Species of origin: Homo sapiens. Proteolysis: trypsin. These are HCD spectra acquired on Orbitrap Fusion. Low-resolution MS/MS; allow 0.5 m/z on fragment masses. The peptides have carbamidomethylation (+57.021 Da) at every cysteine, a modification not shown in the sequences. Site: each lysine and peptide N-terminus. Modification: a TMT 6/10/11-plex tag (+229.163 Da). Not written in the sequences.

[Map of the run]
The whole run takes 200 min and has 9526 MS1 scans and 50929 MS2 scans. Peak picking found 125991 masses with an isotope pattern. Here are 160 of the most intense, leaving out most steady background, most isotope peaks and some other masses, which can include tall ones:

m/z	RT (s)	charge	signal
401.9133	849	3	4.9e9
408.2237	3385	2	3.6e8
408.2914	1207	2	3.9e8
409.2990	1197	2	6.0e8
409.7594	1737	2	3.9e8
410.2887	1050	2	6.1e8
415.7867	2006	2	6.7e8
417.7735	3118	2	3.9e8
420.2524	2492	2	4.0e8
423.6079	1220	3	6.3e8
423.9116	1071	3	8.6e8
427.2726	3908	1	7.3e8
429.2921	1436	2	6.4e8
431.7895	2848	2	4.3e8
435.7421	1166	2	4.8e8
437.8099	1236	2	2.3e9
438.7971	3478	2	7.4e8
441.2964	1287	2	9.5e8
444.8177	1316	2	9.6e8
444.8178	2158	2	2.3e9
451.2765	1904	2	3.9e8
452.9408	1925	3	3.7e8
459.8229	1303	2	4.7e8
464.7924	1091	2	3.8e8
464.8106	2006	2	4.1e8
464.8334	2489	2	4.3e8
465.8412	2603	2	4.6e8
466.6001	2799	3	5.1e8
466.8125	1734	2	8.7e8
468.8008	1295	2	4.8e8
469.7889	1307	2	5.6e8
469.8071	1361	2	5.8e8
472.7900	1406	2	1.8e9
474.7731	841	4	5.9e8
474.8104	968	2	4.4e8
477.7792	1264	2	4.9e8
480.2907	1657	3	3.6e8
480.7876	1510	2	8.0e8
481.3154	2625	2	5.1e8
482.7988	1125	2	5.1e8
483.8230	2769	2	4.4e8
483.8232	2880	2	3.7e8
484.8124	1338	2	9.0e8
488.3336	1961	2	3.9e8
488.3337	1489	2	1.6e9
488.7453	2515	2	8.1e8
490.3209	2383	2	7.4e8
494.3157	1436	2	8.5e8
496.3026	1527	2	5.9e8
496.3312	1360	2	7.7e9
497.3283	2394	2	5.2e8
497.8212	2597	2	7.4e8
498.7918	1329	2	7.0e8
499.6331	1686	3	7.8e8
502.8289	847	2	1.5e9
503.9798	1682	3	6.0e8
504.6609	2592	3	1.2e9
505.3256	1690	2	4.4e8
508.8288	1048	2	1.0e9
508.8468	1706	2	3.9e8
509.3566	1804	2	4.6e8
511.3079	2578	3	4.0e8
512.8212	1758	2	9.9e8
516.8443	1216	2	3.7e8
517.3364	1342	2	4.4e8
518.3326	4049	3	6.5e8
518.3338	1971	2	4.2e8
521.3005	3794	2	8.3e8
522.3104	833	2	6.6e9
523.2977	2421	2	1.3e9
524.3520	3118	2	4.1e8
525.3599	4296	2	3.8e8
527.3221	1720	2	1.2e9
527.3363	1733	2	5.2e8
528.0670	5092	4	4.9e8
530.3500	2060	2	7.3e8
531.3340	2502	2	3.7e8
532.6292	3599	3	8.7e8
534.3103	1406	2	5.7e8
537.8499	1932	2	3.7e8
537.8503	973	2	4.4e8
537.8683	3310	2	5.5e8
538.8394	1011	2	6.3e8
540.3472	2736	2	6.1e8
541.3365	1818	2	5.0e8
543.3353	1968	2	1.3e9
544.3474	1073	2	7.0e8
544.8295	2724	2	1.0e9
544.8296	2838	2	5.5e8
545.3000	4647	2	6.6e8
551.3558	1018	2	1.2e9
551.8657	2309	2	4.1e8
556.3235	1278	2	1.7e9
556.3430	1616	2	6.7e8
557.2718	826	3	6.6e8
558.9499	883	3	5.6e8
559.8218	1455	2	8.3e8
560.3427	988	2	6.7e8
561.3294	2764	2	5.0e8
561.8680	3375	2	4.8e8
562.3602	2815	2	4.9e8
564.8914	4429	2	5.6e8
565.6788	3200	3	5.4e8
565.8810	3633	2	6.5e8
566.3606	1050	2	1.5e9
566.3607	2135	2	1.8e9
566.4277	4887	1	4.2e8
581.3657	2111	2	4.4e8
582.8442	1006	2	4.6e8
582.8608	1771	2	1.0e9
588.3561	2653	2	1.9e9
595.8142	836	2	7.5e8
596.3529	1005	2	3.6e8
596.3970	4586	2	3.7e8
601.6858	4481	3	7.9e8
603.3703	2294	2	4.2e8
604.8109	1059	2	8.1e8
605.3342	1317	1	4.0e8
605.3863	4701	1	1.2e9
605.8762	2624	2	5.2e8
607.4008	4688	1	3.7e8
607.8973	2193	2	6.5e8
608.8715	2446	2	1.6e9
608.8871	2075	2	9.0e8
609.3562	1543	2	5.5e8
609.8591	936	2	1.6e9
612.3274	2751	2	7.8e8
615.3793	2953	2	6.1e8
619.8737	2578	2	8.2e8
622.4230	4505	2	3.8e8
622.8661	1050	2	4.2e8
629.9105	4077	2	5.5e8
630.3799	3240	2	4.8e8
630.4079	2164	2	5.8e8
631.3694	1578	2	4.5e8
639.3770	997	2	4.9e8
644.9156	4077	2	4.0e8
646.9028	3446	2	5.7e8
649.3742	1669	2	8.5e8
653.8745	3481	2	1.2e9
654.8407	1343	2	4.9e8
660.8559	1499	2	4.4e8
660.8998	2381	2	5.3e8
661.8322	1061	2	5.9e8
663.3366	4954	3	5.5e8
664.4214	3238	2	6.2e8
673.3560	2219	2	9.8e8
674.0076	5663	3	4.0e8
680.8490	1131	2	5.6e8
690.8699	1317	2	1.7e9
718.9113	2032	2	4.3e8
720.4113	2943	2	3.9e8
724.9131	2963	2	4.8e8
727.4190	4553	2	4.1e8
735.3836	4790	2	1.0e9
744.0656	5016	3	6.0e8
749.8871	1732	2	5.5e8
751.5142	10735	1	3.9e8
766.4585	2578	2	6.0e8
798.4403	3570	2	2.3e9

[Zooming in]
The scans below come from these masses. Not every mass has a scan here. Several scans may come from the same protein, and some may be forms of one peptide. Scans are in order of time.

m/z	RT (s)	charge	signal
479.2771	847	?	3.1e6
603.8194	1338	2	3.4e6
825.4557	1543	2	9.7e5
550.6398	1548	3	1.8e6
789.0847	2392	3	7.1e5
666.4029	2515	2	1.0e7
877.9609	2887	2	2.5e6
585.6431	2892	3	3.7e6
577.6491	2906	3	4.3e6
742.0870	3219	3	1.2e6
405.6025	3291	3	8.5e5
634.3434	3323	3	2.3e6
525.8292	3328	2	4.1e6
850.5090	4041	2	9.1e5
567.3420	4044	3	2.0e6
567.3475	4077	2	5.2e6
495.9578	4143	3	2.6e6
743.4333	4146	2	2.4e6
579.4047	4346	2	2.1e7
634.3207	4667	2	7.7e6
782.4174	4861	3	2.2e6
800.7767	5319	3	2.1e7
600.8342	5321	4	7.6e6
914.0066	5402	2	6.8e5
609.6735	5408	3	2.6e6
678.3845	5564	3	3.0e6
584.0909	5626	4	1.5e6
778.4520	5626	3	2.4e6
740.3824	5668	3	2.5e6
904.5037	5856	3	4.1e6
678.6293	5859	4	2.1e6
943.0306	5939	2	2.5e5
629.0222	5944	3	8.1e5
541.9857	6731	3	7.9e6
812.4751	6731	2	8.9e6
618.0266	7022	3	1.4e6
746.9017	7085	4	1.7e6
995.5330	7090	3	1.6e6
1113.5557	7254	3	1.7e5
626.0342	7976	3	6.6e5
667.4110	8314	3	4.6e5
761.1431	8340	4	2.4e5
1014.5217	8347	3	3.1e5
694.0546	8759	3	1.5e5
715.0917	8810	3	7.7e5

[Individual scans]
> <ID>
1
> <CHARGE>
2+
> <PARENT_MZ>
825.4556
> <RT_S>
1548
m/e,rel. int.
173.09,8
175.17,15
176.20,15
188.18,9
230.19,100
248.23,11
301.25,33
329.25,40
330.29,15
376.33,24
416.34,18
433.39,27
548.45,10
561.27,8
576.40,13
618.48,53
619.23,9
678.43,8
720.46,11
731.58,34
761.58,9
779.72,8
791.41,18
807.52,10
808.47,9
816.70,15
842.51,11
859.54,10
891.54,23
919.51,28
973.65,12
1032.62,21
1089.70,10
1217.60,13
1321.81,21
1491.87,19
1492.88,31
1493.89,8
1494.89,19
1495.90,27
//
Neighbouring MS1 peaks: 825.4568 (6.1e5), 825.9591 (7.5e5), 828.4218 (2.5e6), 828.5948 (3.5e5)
Putative IDs:
1. VSCTNQLGQGK [firm, 99%]
Source protein: Mismatch repair endonuclease PMS2 (PMS2, P54278)
Peak assignments: 301.25: a1, 329.25: b1, 376.33: y1, 416.34: b2, 433.39: y2, 548.45: a3, 576.40: b3, 618.48: y4, 731.58: y5, 791.41: b5, 816.70: p-H2O^2, 842.51: y6-NH3, 859.54: y6, 891.54: a6, 919.51: b6, 973.65: y7, 1032.62: b7, 1089.70: b8, 1217.60: b9, 1321.81: y10

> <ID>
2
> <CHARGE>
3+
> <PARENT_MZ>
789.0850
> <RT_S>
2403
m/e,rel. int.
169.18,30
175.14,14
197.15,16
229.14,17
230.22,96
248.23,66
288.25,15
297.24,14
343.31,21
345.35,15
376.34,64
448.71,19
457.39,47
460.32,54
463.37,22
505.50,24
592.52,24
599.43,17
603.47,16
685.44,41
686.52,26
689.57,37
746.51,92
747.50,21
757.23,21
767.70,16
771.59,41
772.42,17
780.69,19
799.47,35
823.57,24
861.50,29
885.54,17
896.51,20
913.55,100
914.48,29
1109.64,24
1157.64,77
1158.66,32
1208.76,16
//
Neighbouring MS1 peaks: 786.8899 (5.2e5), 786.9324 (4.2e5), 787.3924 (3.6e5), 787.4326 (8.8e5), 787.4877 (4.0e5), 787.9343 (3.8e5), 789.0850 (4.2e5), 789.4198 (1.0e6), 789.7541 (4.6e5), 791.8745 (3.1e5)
Putative IDs:
1. TEPQNNPVVPAQDGPSEK [firm, 99%]
Source protein: Serine/arginine repetitive matrix protein 4 (SRRM4, A7MD48)
Peak assignments: 343.31: b4^2, 345.35: y4^2, 376.34: y1, 457.39: b6^2, 460.32: b2, 505.50: y2, 592.52: y3, 685.44: b4, 746.51: y5, 747.50: y5 M+1, 799.47: b5, 861.50: y6, 885.54: a6, 913.55: b6, 914.48: b6 M+1, 1109.64: b8, 1157.64: y9, 1158.66: y9 M+1, 1208.76: b9

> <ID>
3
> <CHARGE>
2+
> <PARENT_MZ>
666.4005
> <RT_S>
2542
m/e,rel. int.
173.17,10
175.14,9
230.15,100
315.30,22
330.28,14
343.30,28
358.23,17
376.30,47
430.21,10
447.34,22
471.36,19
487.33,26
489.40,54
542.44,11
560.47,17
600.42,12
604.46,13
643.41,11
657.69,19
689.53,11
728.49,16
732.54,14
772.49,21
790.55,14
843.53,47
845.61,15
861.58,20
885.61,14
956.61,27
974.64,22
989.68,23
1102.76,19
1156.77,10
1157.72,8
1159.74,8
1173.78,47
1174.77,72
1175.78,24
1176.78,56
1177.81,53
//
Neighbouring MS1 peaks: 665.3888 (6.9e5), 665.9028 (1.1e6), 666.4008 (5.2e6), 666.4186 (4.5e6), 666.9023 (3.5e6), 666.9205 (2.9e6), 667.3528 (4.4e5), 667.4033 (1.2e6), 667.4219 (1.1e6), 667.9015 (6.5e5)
Putative IDs:
1. QELQDLK [firm, 99%]
Source protein: a variant or close relative of Protein Wiz (WIZ, O95785)
Peak assignments: 330.28: a1, 376.30: y1, 471.36: y2-H2O, 487.33: b2, 489.40: y2, 600.42: b3, 604.46: y3, 657.69: p-H2O^2, 728.49: b4, 732.54: y4, 843.53: b5, 845.61: y5, 956.61: b6, 974.64: y6

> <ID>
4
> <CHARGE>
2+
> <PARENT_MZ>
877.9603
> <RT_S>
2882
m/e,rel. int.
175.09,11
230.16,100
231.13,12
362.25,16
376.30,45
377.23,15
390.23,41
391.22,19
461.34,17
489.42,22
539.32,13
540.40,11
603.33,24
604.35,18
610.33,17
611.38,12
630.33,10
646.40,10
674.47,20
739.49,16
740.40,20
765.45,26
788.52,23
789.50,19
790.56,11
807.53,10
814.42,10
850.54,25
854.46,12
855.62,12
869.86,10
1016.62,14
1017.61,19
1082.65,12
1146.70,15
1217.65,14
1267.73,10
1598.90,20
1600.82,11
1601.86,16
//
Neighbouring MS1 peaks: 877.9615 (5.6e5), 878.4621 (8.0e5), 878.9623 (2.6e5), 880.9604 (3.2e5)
Putative IDs:
1. CVNANIDEAYK [firm, 99%]
Source protein: Replication factor C subunit 2 (RFC2, P35250)
Peak assignments: 362.25: a1, 376.30: y1, 377.23: y1 M+1, 390.23: b1, 461.34: a2, 489.42: b2, 539.32: y2, 603.33: b3, 610.33: y3, 646.40: a4, 674.47: b4, 739.49: y4, 788.52: b5, 854.46: y5, 869.86: p-NH3^2, 1016.62: b7

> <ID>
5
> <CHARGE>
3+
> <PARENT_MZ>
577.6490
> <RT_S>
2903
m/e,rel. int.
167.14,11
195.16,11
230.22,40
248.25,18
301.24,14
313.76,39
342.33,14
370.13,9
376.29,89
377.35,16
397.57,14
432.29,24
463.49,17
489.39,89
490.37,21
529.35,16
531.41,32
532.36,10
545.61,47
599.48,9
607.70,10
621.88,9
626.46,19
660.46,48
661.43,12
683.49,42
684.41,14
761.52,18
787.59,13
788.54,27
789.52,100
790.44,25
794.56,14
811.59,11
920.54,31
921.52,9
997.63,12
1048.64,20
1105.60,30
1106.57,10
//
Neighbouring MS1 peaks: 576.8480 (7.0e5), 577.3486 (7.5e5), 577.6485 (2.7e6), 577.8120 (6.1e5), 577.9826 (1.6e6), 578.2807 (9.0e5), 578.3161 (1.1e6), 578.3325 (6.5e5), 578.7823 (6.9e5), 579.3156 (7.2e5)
Putative IDs:
1. AMVEEMQGHLK [firm, 99%]
Source protein: Transducin beta-like protein 2 (TBL2, Q9Y4P3)
Peak assignments: 301.24: b1, 313.76: y3^2, 342.33: y4^2, 376.29: y1, 377.35: y1 M+1, 432.29: b2, 489.39: y2, 490.37: y2 M+1, 531.41: b3, 532.36: b3 M+1, 621.88: b9^2, 626.46: y3, 660.46: b4, 661.43: b4 M+1, 683.49: y4, 684.41: y4 M+1, 789.52: b5, 790.44: b5 M+1, 794.56: y5-NH3, 811.59: y5, 920.54: b6, 921.52: b6 M+1, 1048.64: b7, 1105.60: b8, 1106.57: b8 M+1

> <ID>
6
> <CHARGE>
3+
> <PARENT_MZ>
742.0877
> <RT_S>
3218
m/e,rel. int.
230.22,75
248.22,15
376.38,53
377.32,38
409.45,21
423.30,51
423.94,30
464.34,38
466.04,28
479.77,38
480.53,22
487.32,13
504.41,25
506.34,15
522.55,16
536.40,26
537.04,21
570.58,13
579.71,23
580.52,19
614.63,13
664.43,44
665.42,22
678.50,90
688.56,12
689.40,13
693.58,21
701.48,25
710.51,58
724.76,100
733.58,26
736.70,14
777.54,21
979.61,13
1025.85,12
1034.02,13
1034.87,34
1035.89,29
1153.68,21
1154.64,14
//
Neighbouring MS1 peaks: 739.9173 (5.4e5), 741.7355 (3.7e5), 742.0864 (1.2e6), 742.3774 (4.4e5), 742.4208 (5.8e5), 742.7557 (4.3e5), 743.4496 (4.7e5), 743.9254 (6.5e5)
Putative IDs:
1. KEEILSSSDICQK [firm, 99%]
Source protein: Mismatch repair endonuclease PMS2 (PMS2, P54278)
Peak assignments: 376.38: y1, 423.30: b3^2, 479.77: b4^2, 487.32: y2-NH3, 504.41: y2, 536.40: b5^2, 614.63: b7-H2O^2, 664.43: y3, 665.42: y3 M+1, 688.56: a2, 724.76: b9^2, 777.54: y4, 979.61: y6, 1153.68: y8, 1154.64: y8 M+1

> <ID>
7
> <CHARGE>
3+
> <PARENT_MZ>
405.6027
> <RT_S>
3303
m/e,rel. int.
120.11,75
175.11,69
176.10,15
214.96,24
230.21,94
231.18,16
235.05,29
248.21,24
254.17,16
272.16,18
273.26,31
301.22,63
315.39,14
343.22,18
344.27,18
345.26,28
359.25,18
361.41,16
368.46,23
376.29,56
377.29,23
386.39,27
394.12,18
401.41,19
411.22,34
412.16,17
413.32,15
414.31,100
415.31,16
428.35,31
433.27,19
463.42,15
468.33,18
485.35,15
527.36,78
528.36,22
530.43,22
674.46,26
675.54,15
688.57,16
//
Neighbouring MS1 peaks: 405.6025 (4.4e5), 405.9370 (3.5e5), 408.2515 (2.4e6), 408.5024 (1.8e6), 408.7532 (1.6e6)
Putative IDs:
1. ALLFIPRR [firm, 98%]
Source protein: Heat shock protein HSP 90-beta (HSP90AB1, P08238)
Peak assignments: 120.11: imm. F, 175.11: y1, 230.21: y5^3, 273.26: a1, 301.22: b1, 386.39: a2, 401.41: y6^2, 411.22: y3-NH3, 414.31: b2, 415.31: b2 M+1, 428.35: y3, 527.36: b3, 528.36: b3 M+1, 674.46: b4, 675.54: b4 M+1, 688.57: y5

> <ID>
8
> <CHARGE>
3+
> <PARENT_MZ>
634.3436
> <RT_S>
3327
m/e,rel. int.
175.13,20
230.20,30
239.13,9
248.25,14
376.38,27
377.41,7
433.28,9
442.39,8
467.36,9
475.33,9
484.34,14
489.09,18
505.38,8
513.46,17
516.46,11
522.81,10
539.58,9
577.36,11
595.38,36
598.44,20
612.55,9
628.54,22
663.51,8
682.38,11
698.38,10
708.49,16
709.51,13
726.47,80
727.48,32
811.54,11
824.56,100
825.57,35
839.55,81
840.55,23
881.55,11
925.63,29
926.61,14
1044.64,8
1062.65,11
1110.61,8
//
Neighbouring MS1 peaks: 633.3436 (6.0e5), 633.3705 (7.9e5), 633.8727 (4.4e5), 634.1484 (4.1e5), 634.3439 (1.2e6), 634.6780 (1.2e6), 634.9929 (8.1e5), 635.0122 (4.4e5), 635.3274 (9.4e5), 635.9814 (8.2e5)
Putative IDs:
1. YTTMIHTPENPVIR [firm, 99%]
Source protein: Lanosterol 14-alpha demethylase (CYP51A1, Q16850)
Peak assignments: 175.13: y1, 467.36: y4-NH3, 484.34: y4, 489.09: b6^2, 522.81: y9-H2O^2, 539.58: b7^2, 577.36: b3-H2O, 595.38: b3, 598.44: y5, 628.54: p-H2O^3, 708.49: b4-H2O, 726.47: b4, 727.48: y6, 811.54: a5, 824.56: y7, 825.57: y7 M+1, 839.55: b5, 840.55: b5 M+1, 925.63: y8, 926.61: y8 M+1, 1044.64: y9-H2O, 1062.65: y9

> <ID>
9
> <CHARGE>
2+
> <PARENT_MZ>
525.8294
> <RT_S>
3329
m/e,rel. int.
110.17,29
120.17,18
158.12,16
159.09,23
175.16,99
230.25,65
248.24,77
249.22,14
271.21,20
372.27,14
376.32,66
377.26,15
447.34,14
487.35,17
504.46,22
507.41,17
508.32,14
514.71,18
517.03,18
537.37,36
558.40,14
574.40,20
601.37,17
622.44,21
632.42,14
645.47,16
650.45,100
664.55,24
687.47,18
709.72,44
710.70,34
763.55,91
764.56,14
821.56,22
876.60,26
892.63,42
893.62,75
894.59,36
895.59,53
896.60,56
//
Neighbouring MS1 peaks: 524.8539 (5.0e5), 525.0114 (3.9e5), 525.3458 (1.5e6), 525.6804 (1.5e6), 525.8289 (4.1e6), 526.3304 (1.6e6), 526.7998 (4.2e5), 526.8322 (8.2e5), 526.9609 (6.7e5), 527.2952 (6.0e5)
Putative IDs:
1. GYSLLIR [firm, 99%]
Source protein: Mitochondrial ribonuclease P catalytic subunit (PRORP, O15091)
Peak assignments: 158.12: y1-NH3, 175.16: y1, 271.21: y2-NH3, 517.03: p-H2O^2, 537.37: b3, 601.37: y5, 622.44: a4, 632.42: b4-H2O, 650.45: b4, 763.55: b5, 764.56: y6, 876.60: b6

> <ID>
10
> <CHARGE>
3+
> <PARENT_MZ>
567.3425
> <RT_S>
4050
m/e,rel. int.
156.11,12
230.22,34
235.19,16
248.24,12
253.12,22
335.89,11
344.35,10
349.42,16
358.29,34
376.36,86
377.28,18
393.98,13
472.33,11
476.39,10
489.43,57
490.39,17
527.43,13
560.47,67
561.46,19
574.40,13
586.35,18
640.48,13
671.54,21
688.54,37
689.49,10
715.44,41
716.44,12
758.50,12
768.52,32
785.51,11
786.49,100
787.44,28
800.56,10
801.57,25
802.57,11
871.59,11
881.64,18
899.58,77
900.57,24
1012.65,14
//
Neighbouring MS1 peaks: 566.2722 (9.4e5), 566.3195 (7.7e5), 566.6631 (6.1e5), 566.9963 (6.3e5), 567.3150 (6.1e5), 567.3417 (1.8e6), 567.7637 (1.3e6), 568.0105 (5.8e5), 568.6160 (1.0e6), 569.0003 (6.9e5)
Putative IDs:
1. NQNEALLQAIK [firm, 99%]
Source protein: Tetratricopeptide repeat protein 4 (TTC4, O95801)
Peak assignments: 344.35: b1, 358.29: y1-H2O or b4^2, 376.36: y1, 377.28: y1 M+1, 393.98: b5^2, 472.33: b2, 489.43: y2, 490.39: y2 M+1, 560.47: y3, 561.46: y3 M+1, 586.35: b3, 671.54: y4-NH3, 688.54: y4, 689.49: y4 M+1, 715.44: b4, 716.44: b4 M+1, 786.49: b5, 787.44: b5 M+1, 801.57: y5, 802.57: y5 M+1, 899.58: b6, 900.57: b6 M+1, 1012.65: b7

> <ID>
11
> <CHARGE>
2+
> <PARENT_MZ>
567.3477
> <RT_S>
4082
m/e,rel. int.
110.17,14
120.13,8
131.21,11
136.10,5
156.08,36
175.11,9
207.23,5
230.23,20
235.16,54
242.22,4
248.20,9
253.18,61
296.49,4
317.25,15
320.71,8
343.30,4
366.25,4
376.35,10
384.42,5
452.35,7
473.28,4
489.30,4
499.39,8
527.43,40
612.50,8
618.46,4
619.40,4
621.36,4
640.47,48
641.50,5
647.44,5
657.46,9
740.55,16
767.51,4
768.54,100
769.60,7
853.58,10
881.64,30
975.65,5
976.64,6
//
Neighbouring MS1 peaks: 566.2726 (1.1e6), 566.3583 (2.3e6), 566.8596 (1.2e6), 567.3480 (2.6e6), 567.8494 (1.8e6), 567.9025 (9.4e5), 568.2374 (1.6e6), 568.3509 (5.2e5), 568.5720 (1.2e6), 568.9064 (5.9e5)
Putative IDs:
1. SPLLQLPH [firm, 99%]
Source protein: Translocation protein SEC63 homolog (SEC63, Q9UGP8)
Peak assignments: 110.17: imm. H, 156.08: y1, 235.16: y2-H2O, 253.18: y2, 317.25: b1, 366.25: y3, 499.39: a3, 527.43: b3, 612.50: a4, 640.47: b4, 641.50: b4 M+1, 740.55: a5, 768.54: b5, 769.60: b5 M+1, 853.58: a6, 881.64: b6

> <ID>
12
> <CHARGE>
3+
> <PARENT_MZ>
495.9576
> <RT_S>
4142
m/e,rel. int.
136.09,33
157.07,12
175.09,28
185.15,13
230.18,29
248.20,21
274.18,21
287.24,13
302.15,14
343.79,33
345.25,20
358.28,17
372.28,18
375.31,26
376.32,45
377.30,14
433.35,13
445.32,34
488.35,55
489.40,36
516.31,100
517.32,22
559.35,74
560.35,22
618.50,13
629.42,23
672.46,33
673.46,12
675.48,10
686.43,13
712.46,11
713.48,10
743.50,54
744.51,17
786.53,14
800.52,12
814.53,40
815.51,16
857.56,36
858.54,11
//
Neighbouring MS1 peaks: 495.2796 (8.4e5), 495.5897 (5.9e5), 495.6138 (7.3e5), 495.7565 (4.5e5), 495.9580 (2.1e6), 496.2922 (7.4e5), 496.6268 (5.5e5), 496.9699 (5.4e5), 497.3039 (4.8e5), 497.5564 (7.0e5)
Putative IDs:
1. GSAALGGALALAER [firm, 99%]
Source protein: Mitotic-spindle organizing protein 2B (MZT2B, Q6NZ67)
Peak assignments: 157.07: y1-H2O, 175.09: y1, 287.24: b1, 343.79: b6^2, 358.28: y3-NH3, 372.28: y7^2 or b7^2, 375.31: y3, 445.32: b3, 488.35: y4, 516.31: b4, 517.32: b4 M+1, 559.35: y5, 560.35: y5 M+1, 629.42: b5, 672.46: y6, 673.46: y6 M+1, 686.43: b6, 743.50: y7 or b7, 800.52: y8, 814.53: b8, 815.51: b8 M+1, 857.56: y9, 858.54: y9 M+1

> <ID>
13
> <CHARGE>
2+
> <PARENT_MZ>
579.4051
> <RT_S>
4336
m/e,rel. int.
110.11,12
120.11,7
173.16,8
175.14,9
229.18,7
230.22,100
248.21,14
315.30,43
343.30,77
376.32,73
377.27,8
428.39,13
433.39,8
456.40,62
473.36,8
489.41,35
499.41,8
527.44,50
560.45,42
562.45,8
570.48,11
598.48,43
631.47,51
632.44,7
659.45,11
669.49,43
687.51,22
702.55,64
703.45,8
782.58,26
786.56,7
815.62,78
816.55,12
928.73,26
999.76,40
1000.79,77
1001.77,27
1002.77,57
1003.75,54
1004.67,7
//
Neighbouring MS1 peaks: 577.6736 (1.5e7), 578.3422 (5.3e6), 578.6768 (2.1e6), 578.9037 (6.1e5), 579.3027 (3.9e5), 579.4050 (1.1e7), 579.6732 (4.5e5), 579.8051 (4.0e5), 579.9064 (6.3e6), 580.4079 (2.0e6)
Putative IDs:
1. LLAAALK [firm, 99%]
Source protein: Transducin beta-like protein 2 (TBL2, Q9Y4P3) (or a close relative)
Peak assignments: 315.30: a1, 343.30: b1, 376.32: y1, 377.27: y1 M+1, 428.39: a2, 456.40: b2, 489.41: y2, 499.41: a3, 527.44: b3, 560.45: y3, 598.48: b4, 631.47: y4, 632.44: y4 M+1, 669.49: b5, 702.55: y5, 703.45: y5 M+1, 782.58: b6, 815.62: y6, 816.55: y6 M+1

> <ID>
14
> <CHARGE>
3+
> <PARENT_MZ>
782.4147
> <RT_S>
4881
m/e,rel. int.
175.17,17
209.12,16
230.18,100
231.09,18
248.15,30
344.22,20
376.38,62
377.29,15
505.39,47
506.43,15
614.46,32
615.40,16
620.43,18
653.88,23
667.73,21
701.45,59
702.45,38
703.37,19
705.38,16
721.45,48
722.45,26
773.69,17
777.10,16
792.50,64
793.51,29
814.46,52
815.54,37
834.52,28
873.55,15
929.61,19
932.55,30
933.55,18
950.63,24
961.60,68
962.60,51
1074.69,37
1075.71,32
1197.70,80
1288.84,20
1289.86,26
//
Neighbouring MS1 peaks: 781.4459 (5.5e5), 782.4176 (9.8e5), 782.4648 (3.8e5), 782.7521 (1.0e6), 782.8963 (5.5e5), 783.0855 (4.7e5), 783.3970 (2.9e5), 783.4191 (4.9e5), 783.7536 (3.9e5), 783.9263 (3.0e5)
Putative IDs:
1. LNEDIFIVDQHATDEK [firm, 99%]
Source protein: Mismatch repair endonuclease PMS2 (PMS2, P54278)
Peak assignments: 376.38: y1, 377.29: y1 M+1, 505.39: y2, 506.43: y2 M+1, 620.43: y3, 701.45: b4, 721.45: y4, 722.45: y4 M+1, 792.50: y5, 793.51: y5 M+1, 814.46: b5, 929.61: y6, 961.60: b6, 962.60: b6 M+1, 1074.69: b7, 1288.84: b9

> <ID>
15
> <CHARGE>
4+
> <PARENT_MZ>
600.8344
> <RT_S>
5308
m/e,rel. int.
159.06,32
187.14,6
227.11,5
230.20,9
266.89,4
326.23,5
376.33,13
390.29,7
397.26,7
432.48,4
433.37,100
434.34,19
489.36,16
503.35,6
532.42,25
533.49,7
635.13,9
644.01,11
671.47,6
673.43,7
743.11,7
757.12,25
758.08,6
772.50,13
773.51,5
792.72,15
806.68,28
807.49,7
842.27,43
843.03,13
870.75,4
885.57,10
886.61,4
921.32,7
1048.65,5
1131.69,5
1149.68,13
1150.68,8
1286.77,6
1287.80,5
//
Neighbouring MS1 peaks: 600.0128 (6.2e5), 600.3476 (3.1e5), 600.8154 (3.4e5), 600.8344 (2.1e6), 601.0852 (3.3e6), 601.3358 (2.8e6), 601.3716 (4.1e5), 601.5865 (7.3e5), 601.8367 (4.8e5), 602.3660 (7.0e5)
Putative IDs:
1. CVPSVIYTHPEVAWVGK [firm, 99%]
Source protein: Dihydrolipoyl dehydrogenase, mitochondrial (DLD, P09622)
Peak assignments: 159.06: imm. W, 266.89: y3^2, 376.33: y1, 390.29: b1, 433.37: y2, 434.34: y2 M+1, 489.36: b2, 532.42: y3, 533.49: y3 M+1, 635.13: b9-H2O^2, 644.01: b9^2, 673.43: b4, 757.12: b11^2, 772.50: b5, 773.51: b5 M+1, 806.68: b12^2, 842.27: b13^2, 885.57: b6, 886.61: b6 M+1, 1048.65: b7, 1131.69: b8-H2O, 1149.68: b8, 1150.68: b8 M+1, 1286.77: b9, 1287.80: b9 M+1

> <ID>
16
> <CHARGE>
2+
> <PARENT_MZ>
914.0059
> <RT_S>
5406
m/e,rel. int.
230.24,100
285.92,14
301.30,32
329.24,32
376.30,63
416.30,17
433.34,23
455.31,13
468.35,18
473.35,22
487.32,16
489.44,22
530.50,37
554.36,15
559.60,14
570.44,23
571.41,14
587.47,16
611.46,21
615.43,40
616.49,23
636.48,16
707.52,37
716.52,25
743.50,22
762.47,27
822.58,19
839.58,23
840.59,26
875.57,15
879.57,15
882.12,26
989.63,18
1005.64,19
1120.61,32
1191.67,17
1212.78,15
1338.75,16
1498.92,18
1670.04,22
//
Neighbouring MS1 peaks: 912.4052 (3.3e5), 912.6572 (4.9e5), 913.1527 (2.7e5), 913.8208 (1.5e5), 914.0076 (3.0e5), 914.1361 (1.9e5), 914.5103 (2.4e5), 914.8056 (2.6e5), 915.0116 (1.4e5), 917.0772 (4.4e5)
Putative IDs:
1. VSAQQFDDAFLK [firm, 99%]
Source protein: GPI ethanolamine phosphate transferase 1 (PIGN, O95427)
Peak assignments: 301.30: a1, 329.24: b1, 376.30: y1, 416.30: b2, 487.32: b3, 489.44: y2, 587.47: a4, 615.43: b4, 636.48: y3, 707.52: y4, 743.50: b5, 822.58: y5, 1005.64: b7, 1120.61: b8, 1191.67: b9, 1212.78: y8, 1338.75: b10, 1498.92: y11

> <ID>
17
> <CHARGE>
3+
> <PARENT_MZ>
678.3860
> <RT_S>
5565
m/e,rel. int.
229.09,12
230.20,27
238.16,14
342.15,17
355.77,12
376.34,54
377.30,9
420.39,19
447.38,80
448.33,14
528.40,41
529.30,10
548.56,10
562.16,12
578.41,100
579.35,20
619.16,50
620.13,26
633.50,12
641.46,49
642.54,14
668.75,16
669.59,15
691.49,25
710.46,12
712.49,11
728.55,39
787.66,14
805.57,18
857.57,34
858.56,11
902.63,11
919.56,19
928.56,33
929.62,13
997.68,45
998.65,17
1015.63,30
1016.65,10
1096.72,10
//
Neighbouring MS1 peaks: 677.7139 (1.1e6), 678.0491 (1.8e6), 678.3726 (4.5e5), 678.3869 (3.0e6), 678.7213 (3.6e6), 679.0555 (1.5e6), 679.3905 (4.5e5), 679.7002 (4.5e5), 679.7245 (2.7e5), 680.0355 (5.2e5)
Putative IDs:
1. QGLLSEASVNNLMAK [firm, 99%]
Source protein: Mediator of RNA polymerase II transcription subunit 24 (MED24, O75448)
Peak assignments: 376.34: y1, 377.30: y1 M+1, 447.38: y2, 448.33: y2 M+1, 528.40: b3, 529.30: b3 M+1, 578.41: y3, 579.35: y3 M+1, 641.46: b4, 642.54: b4 M+1, 691.49: y4, 710.46: b5-H2O, 728.55: b5 or b12^2, 805.57: y5, 857.57: b6, 858.56: b6 M+1, 902.63: y6-NH3, 919.56: y6, 928.56: b7, 929.62: b7 M+1, 1015.63: b8, 1016.65: b8 M+1, 1096.72: b9-H2O

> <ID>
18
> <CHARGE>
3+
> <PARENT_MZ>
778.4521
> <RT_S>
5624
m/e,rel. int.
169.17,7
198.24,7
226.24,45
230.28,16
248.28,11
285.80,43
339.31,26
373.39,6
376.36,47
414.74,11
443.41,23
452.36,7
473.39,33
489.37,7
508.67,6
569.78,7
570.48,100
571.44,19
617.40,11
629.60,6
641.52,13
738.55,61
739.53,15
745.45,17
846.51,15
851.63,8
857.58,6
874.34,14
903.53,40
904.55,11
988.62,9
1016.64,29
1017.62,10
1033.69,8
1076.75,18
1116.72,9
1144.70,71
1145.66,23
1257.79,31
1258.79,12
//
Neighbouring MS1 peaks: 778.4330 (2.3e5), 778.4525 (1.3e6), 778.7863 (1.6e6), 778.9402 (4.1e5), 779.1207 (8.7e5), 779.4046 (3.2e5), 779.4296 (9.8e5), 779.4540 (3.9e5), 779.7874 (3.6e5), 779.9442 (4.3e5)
Putative IDs:
1. VCQQTGLQIPQLPAPPK [firm, 99%]
Source protein: MICOS complex subunit MIC13 (MICOS13, Q5XKP0)
Peak assignments: 285.80: y3^2, 373.39: b4^2, 376.36: y1, 452.36: b6^2, 473.39: y2, 489.37: b2, 570.48: y3, 571.44: y3 M+1, 617.40: b3, 629.60: b9^2, 641.52: y4, 738.55: y5, 739.53: y5 M+1, 745.45: b4, 846.51: b5, 851.63: y6, 903.53: b6, 904.55: b6 M+1, 988.62: a7, 1016.64: b7, 1017.62: b7 M+1, 1076.75: y8, 1116.72: a8, 1144.70: b8, 1145.66: b8 M+1, 1257.79: b9, 1258.79: b9 M+1

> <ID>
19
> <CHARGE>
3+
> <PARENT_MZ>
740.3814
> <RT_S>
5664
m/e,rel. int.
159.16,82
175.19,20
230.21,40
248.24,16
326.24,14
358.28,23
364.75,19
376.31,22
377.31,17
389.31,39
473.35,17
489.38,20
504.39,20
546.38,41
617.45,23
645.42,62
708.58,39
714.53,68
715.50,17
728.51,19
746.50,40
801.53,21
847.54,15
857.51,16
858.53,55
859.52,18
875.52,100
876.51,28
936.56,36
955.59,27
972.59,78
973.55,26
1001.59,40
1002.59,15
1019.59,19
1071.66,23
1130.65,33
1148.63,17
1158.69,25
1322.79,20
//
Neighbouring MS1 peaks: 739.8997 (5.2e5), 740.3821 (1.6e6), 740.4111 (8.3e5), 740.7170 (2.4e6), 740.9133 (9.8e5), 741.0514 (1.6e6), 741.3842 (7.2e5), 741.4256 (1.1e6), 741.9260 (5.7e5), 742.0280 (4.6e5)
Putative IDs:
1. QMGVTEWSVNGSPIDTLR [firm, 99%]
Source protein: Protein Wiz (WIZ, O95785)
Peak assignments: 159.16: imm. W, 175.19: y1, 358.28: b1, 389.31: y3, 489.38: b2, 504.39: y4, 546.38: b3, 617.45: y5, 645.42: b4, 714.53: y6, 715.50: y6 M+1, 728.51: b5-H2O or y13-H2O^2, 746.50: b5, 801.53: y7, 847.54: a6, 858.53: y8, 859.52: y8 M+1, 875.52: b6, 876.51: b6 M+1, 955.59: y9-NH3, 972.59: y9, 973.55: y9 M+1, 1071.66: y10, 1130.65: b8-H2O, 1148.63: b8, 1158.69: y11

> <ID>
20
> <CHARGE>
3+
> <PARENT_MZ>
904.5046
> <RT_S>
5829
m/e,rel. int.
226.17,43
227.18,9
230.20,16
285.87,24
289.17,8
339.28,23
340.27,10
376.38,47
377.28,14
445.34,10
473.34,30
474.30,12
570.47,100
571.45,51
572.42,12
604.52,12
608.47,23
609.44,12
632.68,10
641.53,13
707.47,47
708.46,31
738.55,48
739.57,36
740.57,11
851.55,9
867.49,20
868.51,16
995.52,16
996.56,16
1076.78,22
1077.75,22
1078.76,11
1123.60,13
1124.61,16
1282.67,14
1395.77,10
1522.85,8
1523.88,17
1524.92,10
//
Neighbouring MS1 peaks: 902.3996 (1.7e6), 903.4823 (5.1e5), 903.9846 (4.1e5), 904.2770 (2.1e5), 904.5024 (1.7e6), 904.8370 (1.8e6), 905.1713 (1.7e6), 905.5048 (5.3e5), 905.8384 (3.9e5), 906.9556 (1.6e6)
Against scan 18, the neutral mass is about 378.16 Da heavier. Recurring here: that scan's y1, y2, y3, y3^2, y4, y5, y6 and y8. Moved by the same mass: scan 18's b2 to 867.49 (b5 here), b3 to 995.52 (b6 here), b4 to 1123.60 (b7 here), b8 to 1522.85 (b11 here).
Putative IDs:
1. SQYVCQQTGLQIPQLPAPPK [firm, 99%]
Source protein: MICOS complex subunit MIC13 (MICOS13, Q5XKP0)
Peak assignments: 285.87: y3^2, 376.38: y1, 377.28: y1 M+1, 445.34: b2, 473.34: y2, 474.30: y2 M+1, 570.47: y3, 608.47: b3, 609.44: b3 M+1, 641.53: y4, 707.47: b4, 738.55: y5, 851.55: y6, 867.49: b5, 995.52: b6, 1076.78: y8, 1123.60: b7, 1522.85: b11

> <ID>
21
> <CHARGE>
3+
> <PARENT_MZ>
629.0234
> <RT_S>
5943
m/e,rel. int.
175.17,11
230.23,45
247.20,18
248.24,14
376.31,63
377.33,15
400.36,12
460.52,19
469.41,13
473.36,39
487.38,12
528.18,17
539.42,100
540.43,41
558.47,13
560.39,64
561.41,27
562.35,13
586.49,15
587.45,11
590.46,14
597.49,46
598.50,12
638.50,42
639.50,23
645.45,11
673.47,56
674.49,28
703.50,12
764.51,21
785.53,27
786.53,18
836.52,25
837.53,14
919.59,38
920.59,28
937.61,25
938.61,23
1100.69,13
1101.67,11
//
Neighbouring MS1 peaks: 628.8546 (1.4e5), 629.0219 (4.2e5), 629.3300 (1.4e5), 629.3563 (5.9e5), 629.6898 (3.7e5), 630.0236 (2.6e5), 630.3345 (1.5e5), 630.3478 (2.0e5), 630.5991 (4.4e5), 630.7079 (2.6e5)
Putative IDs:
1. TTQIYTYFVYK [firm, 99%]
Source protein: Translocation protein SEC63 homolog (SEC63, Q9UGP8)
Peak assignments: 376.31: y1, 377.33: y1 M+1, 460.52: b6-H2O^2, 469.41: b6^2, 539.42: y2, 540.43: y2 M+1, 560.39: b3, 561.41: b3 M+1, 638.50: y3, 639.50: y3 M+1, 645.45: a4, 673.47: b4, 674.49: b4 M+1, 785.53: y4, 786.53: y4 M+1, 836.52: b5, 837.53: b5 M+1, 919.59: b6-H2O, 920.59: b6-H2O M+1, 937.61: b6, 1100.69: b7, 1101.67: b7 M+1

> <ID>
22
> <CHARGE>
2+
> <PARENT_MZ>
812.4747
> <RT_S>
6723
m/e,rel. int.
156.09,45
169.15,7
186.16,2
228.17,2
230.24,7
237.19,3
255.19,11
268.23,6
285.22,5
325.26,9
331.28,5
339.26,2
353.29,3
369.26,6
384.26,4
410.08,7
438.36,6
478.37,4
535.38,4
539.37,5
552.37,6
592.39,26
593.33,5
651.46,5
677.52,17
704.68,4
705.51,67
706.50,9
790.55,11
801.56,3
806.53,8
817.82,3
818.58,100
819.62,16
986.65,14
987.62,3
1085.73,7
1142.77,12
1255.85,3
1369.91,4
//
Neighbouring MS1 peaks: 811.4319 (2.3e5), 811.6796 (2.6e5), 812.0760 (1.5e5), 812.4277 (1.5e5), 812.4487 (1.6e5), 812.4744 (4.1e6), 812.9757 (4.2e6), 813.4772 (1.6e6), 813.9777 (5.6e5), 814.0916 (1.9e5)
Putative IDs:
1. TFNLIPAVGLNVH [firm, 99%]
Source protein: Large ribosomal subunit protein uL4m (MRPL4, Q9BYD3)
Peak assignments: 156.09: y1, 237.19: y2-H2O, 255.19: y2, 331.28: b1, 369.26: y3, 478.37: b2, 539.37: y5, 592.39: b3, 593.33: b3 M+1, 677.52: a4, 705.51: b4, 706.50: b4 M+1, 790.55: a5, 801.56: b5-NH3, 806.53: y8, 818.58: b5, 819.62: b5 M+1, 986.65: b7, 987.62: b7 M+1, 1085.73: b8, 1142.77: b9, 1255.85: b10, 1369.91: b11

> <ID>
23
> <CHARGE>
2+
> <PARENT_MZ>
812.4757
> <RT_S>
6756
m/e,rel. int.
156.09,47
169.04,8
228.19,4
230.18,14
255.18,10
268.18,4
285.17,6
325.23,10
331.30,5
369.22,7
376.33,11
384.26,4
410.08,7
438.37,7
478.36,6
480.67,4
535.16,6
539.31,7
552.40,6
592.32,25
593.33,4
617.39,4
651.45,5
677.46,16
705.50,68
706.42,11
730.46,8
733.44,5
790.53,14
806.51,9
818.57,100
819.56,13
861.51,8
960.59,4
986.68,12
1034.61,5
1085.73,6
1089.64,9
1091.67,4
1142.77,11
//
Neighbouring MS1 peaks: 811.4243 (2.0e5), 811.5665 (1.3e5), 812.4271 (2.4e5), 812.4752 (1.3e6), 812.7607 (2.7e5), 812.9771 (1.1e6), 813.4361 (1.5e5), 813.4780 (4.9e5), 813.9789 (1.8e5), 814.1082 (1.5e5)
Same precursor as scan 22. The peaks in common include scan 22's b7, b8, b9, y1, y2, y3, y5 and y8.
Putative IDs:
1. TFNLIPAVGLNVH [firm, 99%]
Source protein: Large ribosomal subunit protein uL4m (MRPL4, Q9BYD3)
Peak assignments: 156.09: y1, 255.18: y2, 331.30: b1, 369.22: y3, 478.36: b2, 539.31: y5, 592.32: b3, 593.33: b3 M+1, 677.46: a4, 705.50: b4, 706.42: b4 M+1, 790.53: a5, 806.51: y8, 818.57: b5, 819.56: b5 M+1, 986.68: b7, 1085.73: b8, 1142.77: b9

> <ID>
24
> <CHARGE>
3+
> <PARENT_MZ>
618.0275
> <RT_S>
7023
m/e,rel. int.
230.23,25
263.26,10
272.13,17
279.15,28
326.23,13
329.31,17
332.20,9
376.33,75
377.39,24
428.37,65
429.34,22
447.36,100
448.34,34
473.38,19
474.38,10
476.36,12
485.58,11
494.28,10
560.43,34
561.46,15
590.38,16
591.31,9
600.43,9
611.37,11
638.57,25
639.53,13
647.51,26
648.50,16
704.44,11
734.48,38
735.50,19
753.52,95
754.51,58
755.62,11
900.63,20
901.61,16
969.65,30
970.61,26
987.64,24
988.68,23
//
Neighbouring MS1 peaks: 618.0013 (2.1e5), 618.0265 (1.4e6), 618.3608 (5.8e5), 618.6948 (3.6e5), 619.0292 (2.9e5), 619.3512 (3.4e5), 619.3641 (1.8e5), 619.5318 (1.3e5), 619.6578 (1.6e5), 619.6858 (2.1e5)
Putative IDs:
1. VVPLDFSMSSLAK [firm, 99%]
Source protein: Mismatch repair endonuclease PMS2 (PMS2, P54278)
Peak assignments: 329.31: b1, 376.33: y1, 377.39: y1 M+1, 428.37: b2, 447.36: y2, 448.34: y2 M+1, 485.58: b7-H2O^2, 494.28: b7^2, 560.43: y3, 561.46: y3 M+1, 638.57: b4, 639.53: b4 M+1, 647.51: y4, 734.48: y5, 753.52: b5, 754.51: b5 M+1, 900.63: b6, 969.65: b7-H2O, 987.64: b7

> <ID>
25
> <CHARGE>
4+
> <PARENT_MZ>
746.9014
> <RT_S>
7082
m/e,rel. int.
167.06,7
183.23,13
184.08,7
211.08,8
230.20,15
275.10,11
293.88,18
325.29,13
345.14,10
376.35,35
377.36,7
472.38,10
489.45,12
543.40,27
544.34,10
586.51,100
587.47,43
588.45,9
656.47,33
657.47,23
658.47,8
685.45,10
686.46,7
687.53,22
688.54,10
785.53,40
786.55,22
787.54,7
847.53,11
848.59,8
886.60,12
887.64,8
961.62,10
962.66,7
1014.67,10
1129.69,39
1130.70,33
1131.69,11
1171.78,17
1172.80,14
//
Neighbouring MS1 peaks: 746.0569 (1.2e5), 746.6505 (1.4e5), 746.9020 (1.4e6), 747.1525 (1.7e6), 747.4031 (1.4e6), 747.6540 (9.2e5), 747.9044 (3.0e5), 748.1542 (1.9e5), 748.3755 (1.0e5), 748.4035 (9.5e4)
Putative IDs:
1. LEAIETQDPSLGCGLPLNCTPIK [firm, 99%]
Source protein: Histone chaperone ASF1B (ASF1B, Q9NVP2)
Peak assignments: 293.88: y3^2, 376.35: y1, 377.36: y1 M+1, 472.38: b2, 489.45: y2, 543.40: b3, 544.34: b3 M+1, 586.51: y3, 587.47: y3 M+1, 656.47: b4, 687.53: y4, 688.54: y4 M+1, 785.53: b5, 786.55: b5 M+1, 847.53: y5, 886.60: b6, 887.64: b6 M+1, 961.62: y6, 962.66: y6 M+1, 1014.67: b7, 1129.69: b8, 1130.70: b8 M+1, 1171.78: y8, 1172.80: y8 M+1

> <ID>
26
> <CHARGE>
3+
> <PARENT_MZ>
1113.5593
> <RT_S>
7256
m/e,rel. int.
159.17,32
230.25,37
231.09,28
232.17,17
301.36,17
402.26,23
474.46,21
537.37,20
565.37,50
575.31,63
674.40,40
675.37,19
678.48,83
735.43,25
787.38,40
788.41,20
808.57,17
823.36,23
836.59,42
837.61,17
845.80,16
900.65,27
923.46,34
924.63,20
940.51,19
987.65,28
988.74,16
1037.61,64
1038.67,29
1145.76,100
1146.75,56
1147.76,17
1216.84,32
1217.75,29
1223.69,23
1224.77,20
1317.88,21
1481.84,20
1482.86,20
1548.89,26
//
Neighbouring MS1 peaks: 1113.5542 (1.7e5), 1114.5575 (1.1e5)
Putative IDs:
1. ATYIGTSNWSGNYFTETAGTSLLVTQNGR [firm, 99%]
Source protein: 5'-3' exonuclease PLD3 (PLD3, Q8IV08)
Peak assignments: 159.17: imm. W, 301.36: b1, 402.26: b2, 474.46: y4, 537.37: a3, 565.37: b3, 575.31: y5, 674.40: y6, 675.37: y6 M+1, 678.48: b4, 735.43: b5, 787.38: y7, 788.41: y7 M+1, 808.57: a6, 836.59: b6, 837.61: b6 M+1, 900.65: y8, 923.46: b7, 924.63: b7 M+1, 987.65: y9, 988.74: y9 M+1, 1037.61: b8, 1038.67: b8 M+1, 1145.76: y11, 1146.75: y11 M+1, 1216.84: y12, 1217.75: y12 M+1, 1223.69: b9, 1224.77: b9 M+1, 1317.88: y13, 1481.84: b12, 1482.86: b12 M+1

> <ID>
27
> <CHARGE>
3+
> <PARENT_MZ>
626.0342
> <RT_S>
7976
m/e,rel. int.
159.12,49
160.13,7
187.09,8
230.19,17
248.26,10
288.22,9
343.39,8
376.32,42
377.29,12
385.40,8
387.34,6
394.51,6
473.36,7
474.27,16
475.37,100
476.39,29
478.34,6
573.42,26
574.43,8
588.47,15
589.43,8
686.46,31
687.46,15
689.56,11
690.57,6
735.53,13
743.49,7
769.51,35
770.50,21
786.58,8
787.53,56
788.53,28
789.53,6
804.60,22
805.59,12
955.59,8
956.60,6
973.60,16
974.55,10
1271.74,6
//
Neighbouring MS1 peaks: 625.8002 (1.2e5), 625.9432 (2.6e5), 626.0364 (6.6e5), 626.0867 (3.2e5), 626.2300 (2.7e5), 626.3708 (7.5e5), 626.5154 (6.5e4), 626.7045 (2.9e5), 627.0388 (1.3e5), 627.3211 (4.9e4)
Putative IDs:
1. DEVITWVDTIVK [firm, 99%]
Source protein: Integrin beta-5 (ITGB5, P18084)
Peak assignments: 159.12: imm. W, 376.32: y1, 377.29: y1 M+1, 474.27: b2, 475.37: y2, 476.39: y2 M+1, 478.34: b6-H2O^2, 573.42: b3, 574.43: b3 M+1, 588.47: y3, 686.46: b4, 687.46: b4 M+1, 689.56: y4, 690.57: y4 M+1, 769.51: b5-H2O, 770.50: b5-H2O M+1, 786.58: y5-H2O, 787.53: b5, 788.53: b5 M+1, 804.60: y5, 805.59: y5 M+1, 955.59: b6-H2O, 973.60: b6, 974.55: b6 M+1

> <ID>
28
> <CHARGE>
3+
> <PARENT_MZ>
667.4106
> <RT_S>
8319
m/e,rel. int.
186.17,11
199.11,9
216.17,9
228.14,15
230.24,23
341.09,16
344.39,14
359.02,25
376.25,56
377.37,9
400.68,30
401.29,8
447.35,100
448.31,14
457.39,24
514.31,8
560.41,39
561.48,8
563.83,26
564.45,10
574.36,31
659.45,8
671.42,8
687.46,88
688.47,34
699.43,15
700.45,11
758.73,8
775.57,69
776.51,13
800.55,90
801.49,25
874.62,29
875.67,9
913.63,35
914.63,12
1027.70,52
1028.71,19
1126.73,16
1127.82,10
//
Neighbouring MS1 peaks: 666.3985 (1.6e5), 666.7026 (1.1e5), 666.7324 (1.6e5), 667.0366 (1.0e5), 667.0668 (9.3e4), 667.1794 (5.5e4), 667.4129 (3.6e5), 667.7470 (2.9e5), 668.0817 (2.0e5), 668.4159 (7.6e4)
Putative IDs:
1. ESQLLLNVVSQLAK [firm, 99%]
Source protein: Mitochondrial ribonuclease P catalytic subunit (PRORP, O15091)
Peak assignments: 344.39: b4^2, 376.25: y1, 377.37: y1 M+1, 447.35: y2, 448.31: y2 M+1, 457.39: b6^2, 514.31: b7^2, 560.41: y3, 561.48: y3 M+1, 563.83: b8^2, 574.36: b3, 659.45: a4, 671.42: y4-NH3, 687.46: b4, 688.47: y4, 775.57: y5, 776.51: y5 M+1, 800.55: b5, 801.49: b5 M+1, 874.62: y6, 875.67: y6 M+1, 913.63: b6, 914.63: b6 M+1, 1027.70: b7, 1028.71: b7 M+1, 1126.73: b8, 1127.82: b8 M+1

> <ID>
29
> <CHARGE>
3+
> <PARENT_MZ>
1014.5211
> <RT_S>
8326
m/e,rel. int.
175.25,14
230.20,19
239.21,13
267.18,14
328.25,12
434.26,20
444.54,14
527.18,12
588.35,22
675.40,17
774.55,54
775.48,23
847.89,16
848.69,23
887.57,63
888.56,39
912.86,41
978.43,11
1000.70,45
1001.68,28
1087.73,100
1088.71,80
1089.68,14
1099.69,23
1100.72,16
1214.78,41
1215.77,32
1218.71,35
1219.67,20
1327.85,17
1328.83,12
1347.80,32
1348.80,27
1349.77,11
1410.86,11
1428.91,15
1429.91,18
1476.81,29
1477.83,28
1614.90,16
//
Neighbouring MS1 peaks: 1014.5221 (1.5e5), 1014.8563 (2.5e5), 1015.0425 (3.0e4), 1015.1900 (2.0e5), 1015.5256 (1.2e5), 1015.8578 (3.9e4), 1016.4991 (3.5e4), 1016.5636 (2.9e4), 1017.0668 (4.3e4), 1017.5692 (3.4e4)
Putative IDs:
1. WGDSVLLVDLTHEEMPQSIVEATSR [firm, 99%]
Source protein: Large ribosomal subunit protein uL4m (MRPL4, Q9BYD3)
Peak assignments: 175.25: y1, 434.26: y4, 444.54: b6^2, 588.35: b3, 675.40: b4, 774.55: b5, 775.48: y7, 847.89: b13^2, 887.57: b6, 888.56: b6 M+1, 912.86: b14^2, 978.43: b15^2, 1000.70: b7, 1001.68: b7 M+1, 1087.73: y10, 1088.71: y10 M+1, 1099.69: b8, 1100.72: b8 M+1, 1214.78: b9, 1215.77: b9 M+1, 1218.71: y11, 1219.67: y11 M+1, 1327.85: b10, 1328.83: b10 M+1, 1347.80: y12, 1348.80: y12 M+1, 1410.86: b11-H2O, 1428.91: b11, 1476.81: y13, 1477.83: y13 M+1

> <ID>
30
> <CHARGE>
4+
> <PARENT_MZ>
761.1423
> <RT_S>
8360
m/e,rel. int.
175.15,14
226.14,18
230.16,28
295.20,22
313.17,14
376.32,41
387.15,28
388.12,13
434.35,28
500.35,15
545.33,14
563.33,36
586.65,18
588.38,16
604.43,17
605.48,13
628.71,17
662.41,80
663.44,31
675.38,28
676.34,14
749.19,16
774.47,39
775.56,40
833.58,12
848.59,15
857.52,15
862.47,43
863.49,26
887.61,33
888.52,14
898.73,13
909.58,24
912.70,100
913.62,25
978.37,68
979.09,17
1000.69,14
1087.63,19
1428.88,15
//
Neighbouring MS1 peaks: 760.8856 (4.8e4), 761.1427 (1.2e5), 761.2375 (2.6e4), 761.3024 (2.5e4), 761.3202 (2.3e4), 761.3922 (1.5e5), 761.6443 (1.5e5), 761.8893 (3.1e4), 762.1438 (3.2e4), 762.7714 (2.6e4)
The same neutral mass as scan 29, at another charge. Shared peaks include scan 29's b7, b11, b14^2, b15^2, y1, y4, y7 and y10.
Putative IDs:
1. WGDSVLLVDLTHEEMPQSIVEATSR [firm, 99%]
Source protein: Large ribosomal subunit protein uL4m (MRPL4, Q9BYD3)
Peak assignments: 175.15: y1, 434.35: y4, 545.33: y5-H2O, 563.33: y5, 588.38: b3, 662.41: y6, 663.44: y6 M+1, 675.38: b4, 676.34: b4 M+1, 774.47: b5, 775.56: y7, 862.47: y8, 863.49: y8 M+1, 887.61: b6, 888.52: b6 M+1, 912.70: b14^2, 978.37: b15^2, 1000.69: b7, 1087.63: y10, 1428.88: b11

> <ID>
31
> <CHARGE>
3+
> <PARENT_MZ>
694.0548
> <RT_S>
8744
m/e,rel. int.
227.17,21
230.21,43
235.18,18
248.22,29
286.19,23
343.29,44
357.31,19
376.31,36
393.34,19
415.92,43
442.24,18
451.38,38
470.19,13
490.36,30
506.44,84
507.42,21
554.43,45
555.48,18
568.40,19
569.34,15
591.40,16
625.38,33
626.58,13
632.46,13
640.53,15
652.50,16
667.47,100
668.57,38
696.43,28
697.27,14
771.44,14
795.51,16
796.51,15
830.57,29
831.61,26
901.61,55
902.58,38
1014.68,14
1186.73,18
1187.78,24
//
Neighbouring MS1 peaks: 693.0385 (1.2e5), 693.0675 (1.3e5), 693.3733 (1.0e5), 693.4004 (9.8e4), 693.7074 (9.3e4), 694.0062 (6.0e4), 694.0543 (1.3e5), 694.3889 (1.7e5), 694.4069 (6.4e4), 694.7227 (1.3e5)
Putative IDs:
1. IPNIYAIGDVVAGPMLAH [firm, 99%]
Source protein: Dihydrolipoyl dehydrogenase, mitochondrial (DLD, P09622)
Peak assignments: 227.17: y2, 343.29: b1, 415.92: b5^2, 451.38: b6^2, 554.43: b3, 555.48: b3 M+1, 568.40: y5, 625.38: y6, 667.47: b4, 668.57: b4 M+1, 696.43: y7, 697.27: y7 M+1, 795.51: y8, 830.57: b5, 901.61: b6, 902.58: b6 M+1, 1014.68: b7, 1186.73: b9

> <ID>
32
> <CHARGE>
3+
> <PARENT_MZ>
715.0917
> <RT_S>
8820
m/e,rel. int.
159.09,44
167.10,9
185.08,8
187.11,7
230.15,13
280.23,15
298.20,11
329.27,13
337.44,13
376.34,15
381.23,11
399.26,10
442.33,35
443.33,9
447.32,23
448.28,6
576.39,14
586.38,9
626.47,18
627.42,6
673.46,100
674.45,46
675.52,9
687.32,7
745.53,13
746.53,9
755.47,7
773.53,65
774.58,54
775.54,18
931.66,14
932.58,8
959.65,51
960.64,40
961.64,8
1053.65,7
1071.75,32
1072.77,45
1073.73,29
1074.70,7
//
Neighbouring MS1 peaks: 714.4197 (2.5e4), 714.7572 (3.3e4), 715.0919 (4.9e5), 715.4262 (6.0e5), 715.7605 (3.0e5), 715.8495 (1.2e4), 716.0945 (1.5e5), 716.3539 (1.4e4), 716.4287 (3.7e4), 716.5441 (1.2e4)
Putative IDs:
1. VLPSFWIPSLTPEAK [firm, 99%]
Source protein: Nitric oxide synthase-interacting protein (NOSIP, Q9Y314)
Peak assignments: 159.09: imm. W, 329.27: b1, 337.44: y4^2, 376.34: y1, 442.33: b2, 443.33: b2 M+1, 447.32: y2, 448.28: y2 M+1, 576.39: y3, 626.47: b4, 627.42: b4 M+1, 673.46: y4, 674.45: y4 M+1, 745.53: a5, 755.47: b5-H2O, 773.53: b5, 931.66: a6, 959.65: b6, 960.64: b6 M+1, 1053.65: y8-H2O, 1071.75: y8, 1072.77: b7, 1073.73: b7 M+1

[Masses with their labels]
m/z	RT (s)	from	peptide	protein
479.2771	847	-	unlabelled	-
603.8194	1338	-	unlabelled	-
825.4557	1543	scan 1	VSCTNQLGQGK	PMS2
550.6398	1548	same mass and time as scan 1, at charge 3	VSCTNQLGQGK	PMS2
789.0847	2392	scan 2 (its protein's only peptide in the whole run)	TEPQNNPVVPAQDGPSEK	SRRM4 (rests on one peptide)
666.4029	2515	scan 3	QELQDLK	a variant or close relative of WIZ
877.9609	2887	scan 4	CVNANIDEAYK	RFC2
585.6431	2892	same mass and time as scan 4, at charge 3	CVNANIDEAYK	RFC2
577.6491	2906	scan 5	AMVEEMQGHLK	TBL2
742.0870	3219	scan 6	KEEILSSSDICQK	PMS2
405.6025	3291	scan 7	ALLFIPRR	HSP90AB1
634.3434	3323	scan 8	YTTMIHTPENPVIR	CYP51A1
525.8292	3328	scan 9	GYSLLIR	PRORP
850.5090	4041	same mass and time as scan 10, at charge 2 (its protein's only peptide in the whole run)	NQNEALLQAIK	TTC4 (rests on one peptide)
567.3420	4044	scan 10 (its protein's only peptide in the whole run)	NQNEALLQAIK	TTC4 (rests on one peptide)
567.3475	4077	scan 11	SPLLQLPH	SEC63
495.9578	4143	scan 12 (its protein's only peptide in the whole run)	GSAALGGALALAER	MZT2B (rests on one peptide)
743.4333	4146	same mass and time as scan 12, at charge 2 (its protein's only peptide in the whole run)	GSAALGGALALAER	MZT2B (rests on one peptide)
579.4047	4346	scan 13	LLAAALK	TBL2 (or a close relative)
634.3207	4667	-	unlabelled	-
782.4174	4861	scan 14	LNEDIFIVDQHATDEK	PMS2
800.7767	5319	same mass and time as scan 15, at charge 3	CVPSVIYTHPEVAWVGK	DLD
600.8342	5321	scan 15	CVPSVIYTHPEVAWVGK	DLD
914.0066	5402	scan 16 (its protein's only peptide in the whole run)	VSAQQFDDAFLK	PIGN (rests on one peptide)
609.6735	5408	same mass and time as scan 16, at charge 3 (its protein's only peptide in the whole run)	VSAQQFDDAFLK	PIGN (rests on one peptide)
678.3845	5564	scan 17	QGLLSEASVNNLMAK	MED24
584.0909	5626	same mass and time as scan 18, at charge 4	VCQQTGLQIPQLPAPPK	MICOS13
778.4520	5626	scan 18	VCQQTGLQIPQLPAPPK	MICOS13
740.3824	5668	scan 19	QMGVTEWSVNGSPIDTLR	WIZ
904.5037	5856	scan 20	SQYVCQQTGLQIPQLPAPPK	MICOS13
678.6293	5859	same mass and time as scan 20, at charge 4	SQYVCQQTGLQIPQLPAPPK	MICOS13
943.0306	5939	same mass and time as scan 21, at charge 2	TTQIYTYFVYK	SEC63
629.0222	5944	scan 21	TTQIYTYFVYK	SEC63
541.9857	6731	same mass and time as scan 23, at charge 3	TFNLIPAVGLNVH	MRPL4
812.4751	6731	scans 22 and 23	TFNLIPAVGLNVH	MRPL4
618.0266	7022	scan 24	VVPLDFSMSSLAK	PMS2
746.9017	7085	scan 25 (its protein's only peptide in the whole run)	LEAIETQDPSLGCGLPLNCTPIK	ASF1B (rests on one peptide)
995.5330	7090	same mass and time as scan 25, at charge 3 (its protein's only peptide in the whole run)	LEAIETQDPSLGCGLPLNCTPIK	ASF1B (rests on one peptide)
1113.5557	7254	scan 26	ATYIGTSNWSGNYFTETAGTSLLVTQNGR	PLD3
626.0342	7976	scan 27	DEVITWVDTIVK	ITGB5
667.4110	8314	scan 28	ESQLLLNVVSQLAK	PRORP
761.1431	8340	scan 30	WGDSVLLVDLTHEEMPQSIVEATSR	MRPL4
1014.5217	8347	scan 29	WGDSVLLVDLTHEEMPQSIVEATSR	MRPL4
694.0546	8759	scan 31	IPNIYAIGDVVAGPMLAH	DLD
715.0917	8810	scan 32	VLPSFWIPSLTPEAK	NOSIP

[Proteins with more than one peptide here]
- Scans 1, 6, 14 and 24: 4 peptides of Mismatch repair endonuclease PMS2 (PMS2, P54278). These scans cover residues 200-210, 581-593, 615-627 and 691-706 of its 862 residues.
- Scans 3 and 19: 2 peptides of Protein Wiz (WIZ, O95785) or of its close relatives.
- Scans 5 and 13: 2 peptides of Transducin beta-like protein 2 (TBL2, Q9Y4P3). These scans cover residues 81-87 and 407-417 of its 447 residues. 1 of the peptides could also come from a close relative.
- Scans 9 and 28: 2 peptides of Mitochondrial ribonuclease P catalytic subunit (PRORP, O15091). These scans cover residues 212-218 and 422-435 of its 583 residues.
- Scans 11 and 21: 2 peptides of Translocation protein SEC63 homolog (SEC63, Q9UGP8). These scans cover residues 227-237 and 382-389 of its 760 residues.
- Scans 15 and 31: 2 peptides of Dihydrolipoyl dehydrogenase, mitochondrial (DLD, P09622). These scans cover residues 347-364 and 388-404 of its 509 residues.
- Scans 18 and 20: 2 peptides of MICOS complex subunit MIC13 (MICOS13, Q5XKP0). These scans cover residues 56-75 of its 118 residues.
- Scans 22, 23, 29 and 30: 2 peptides of Large ribosomal subunit protein uL4m (MRPL4, Q9BYD3). These scans cover residues 212-236 and 239-251 of its 311 residues.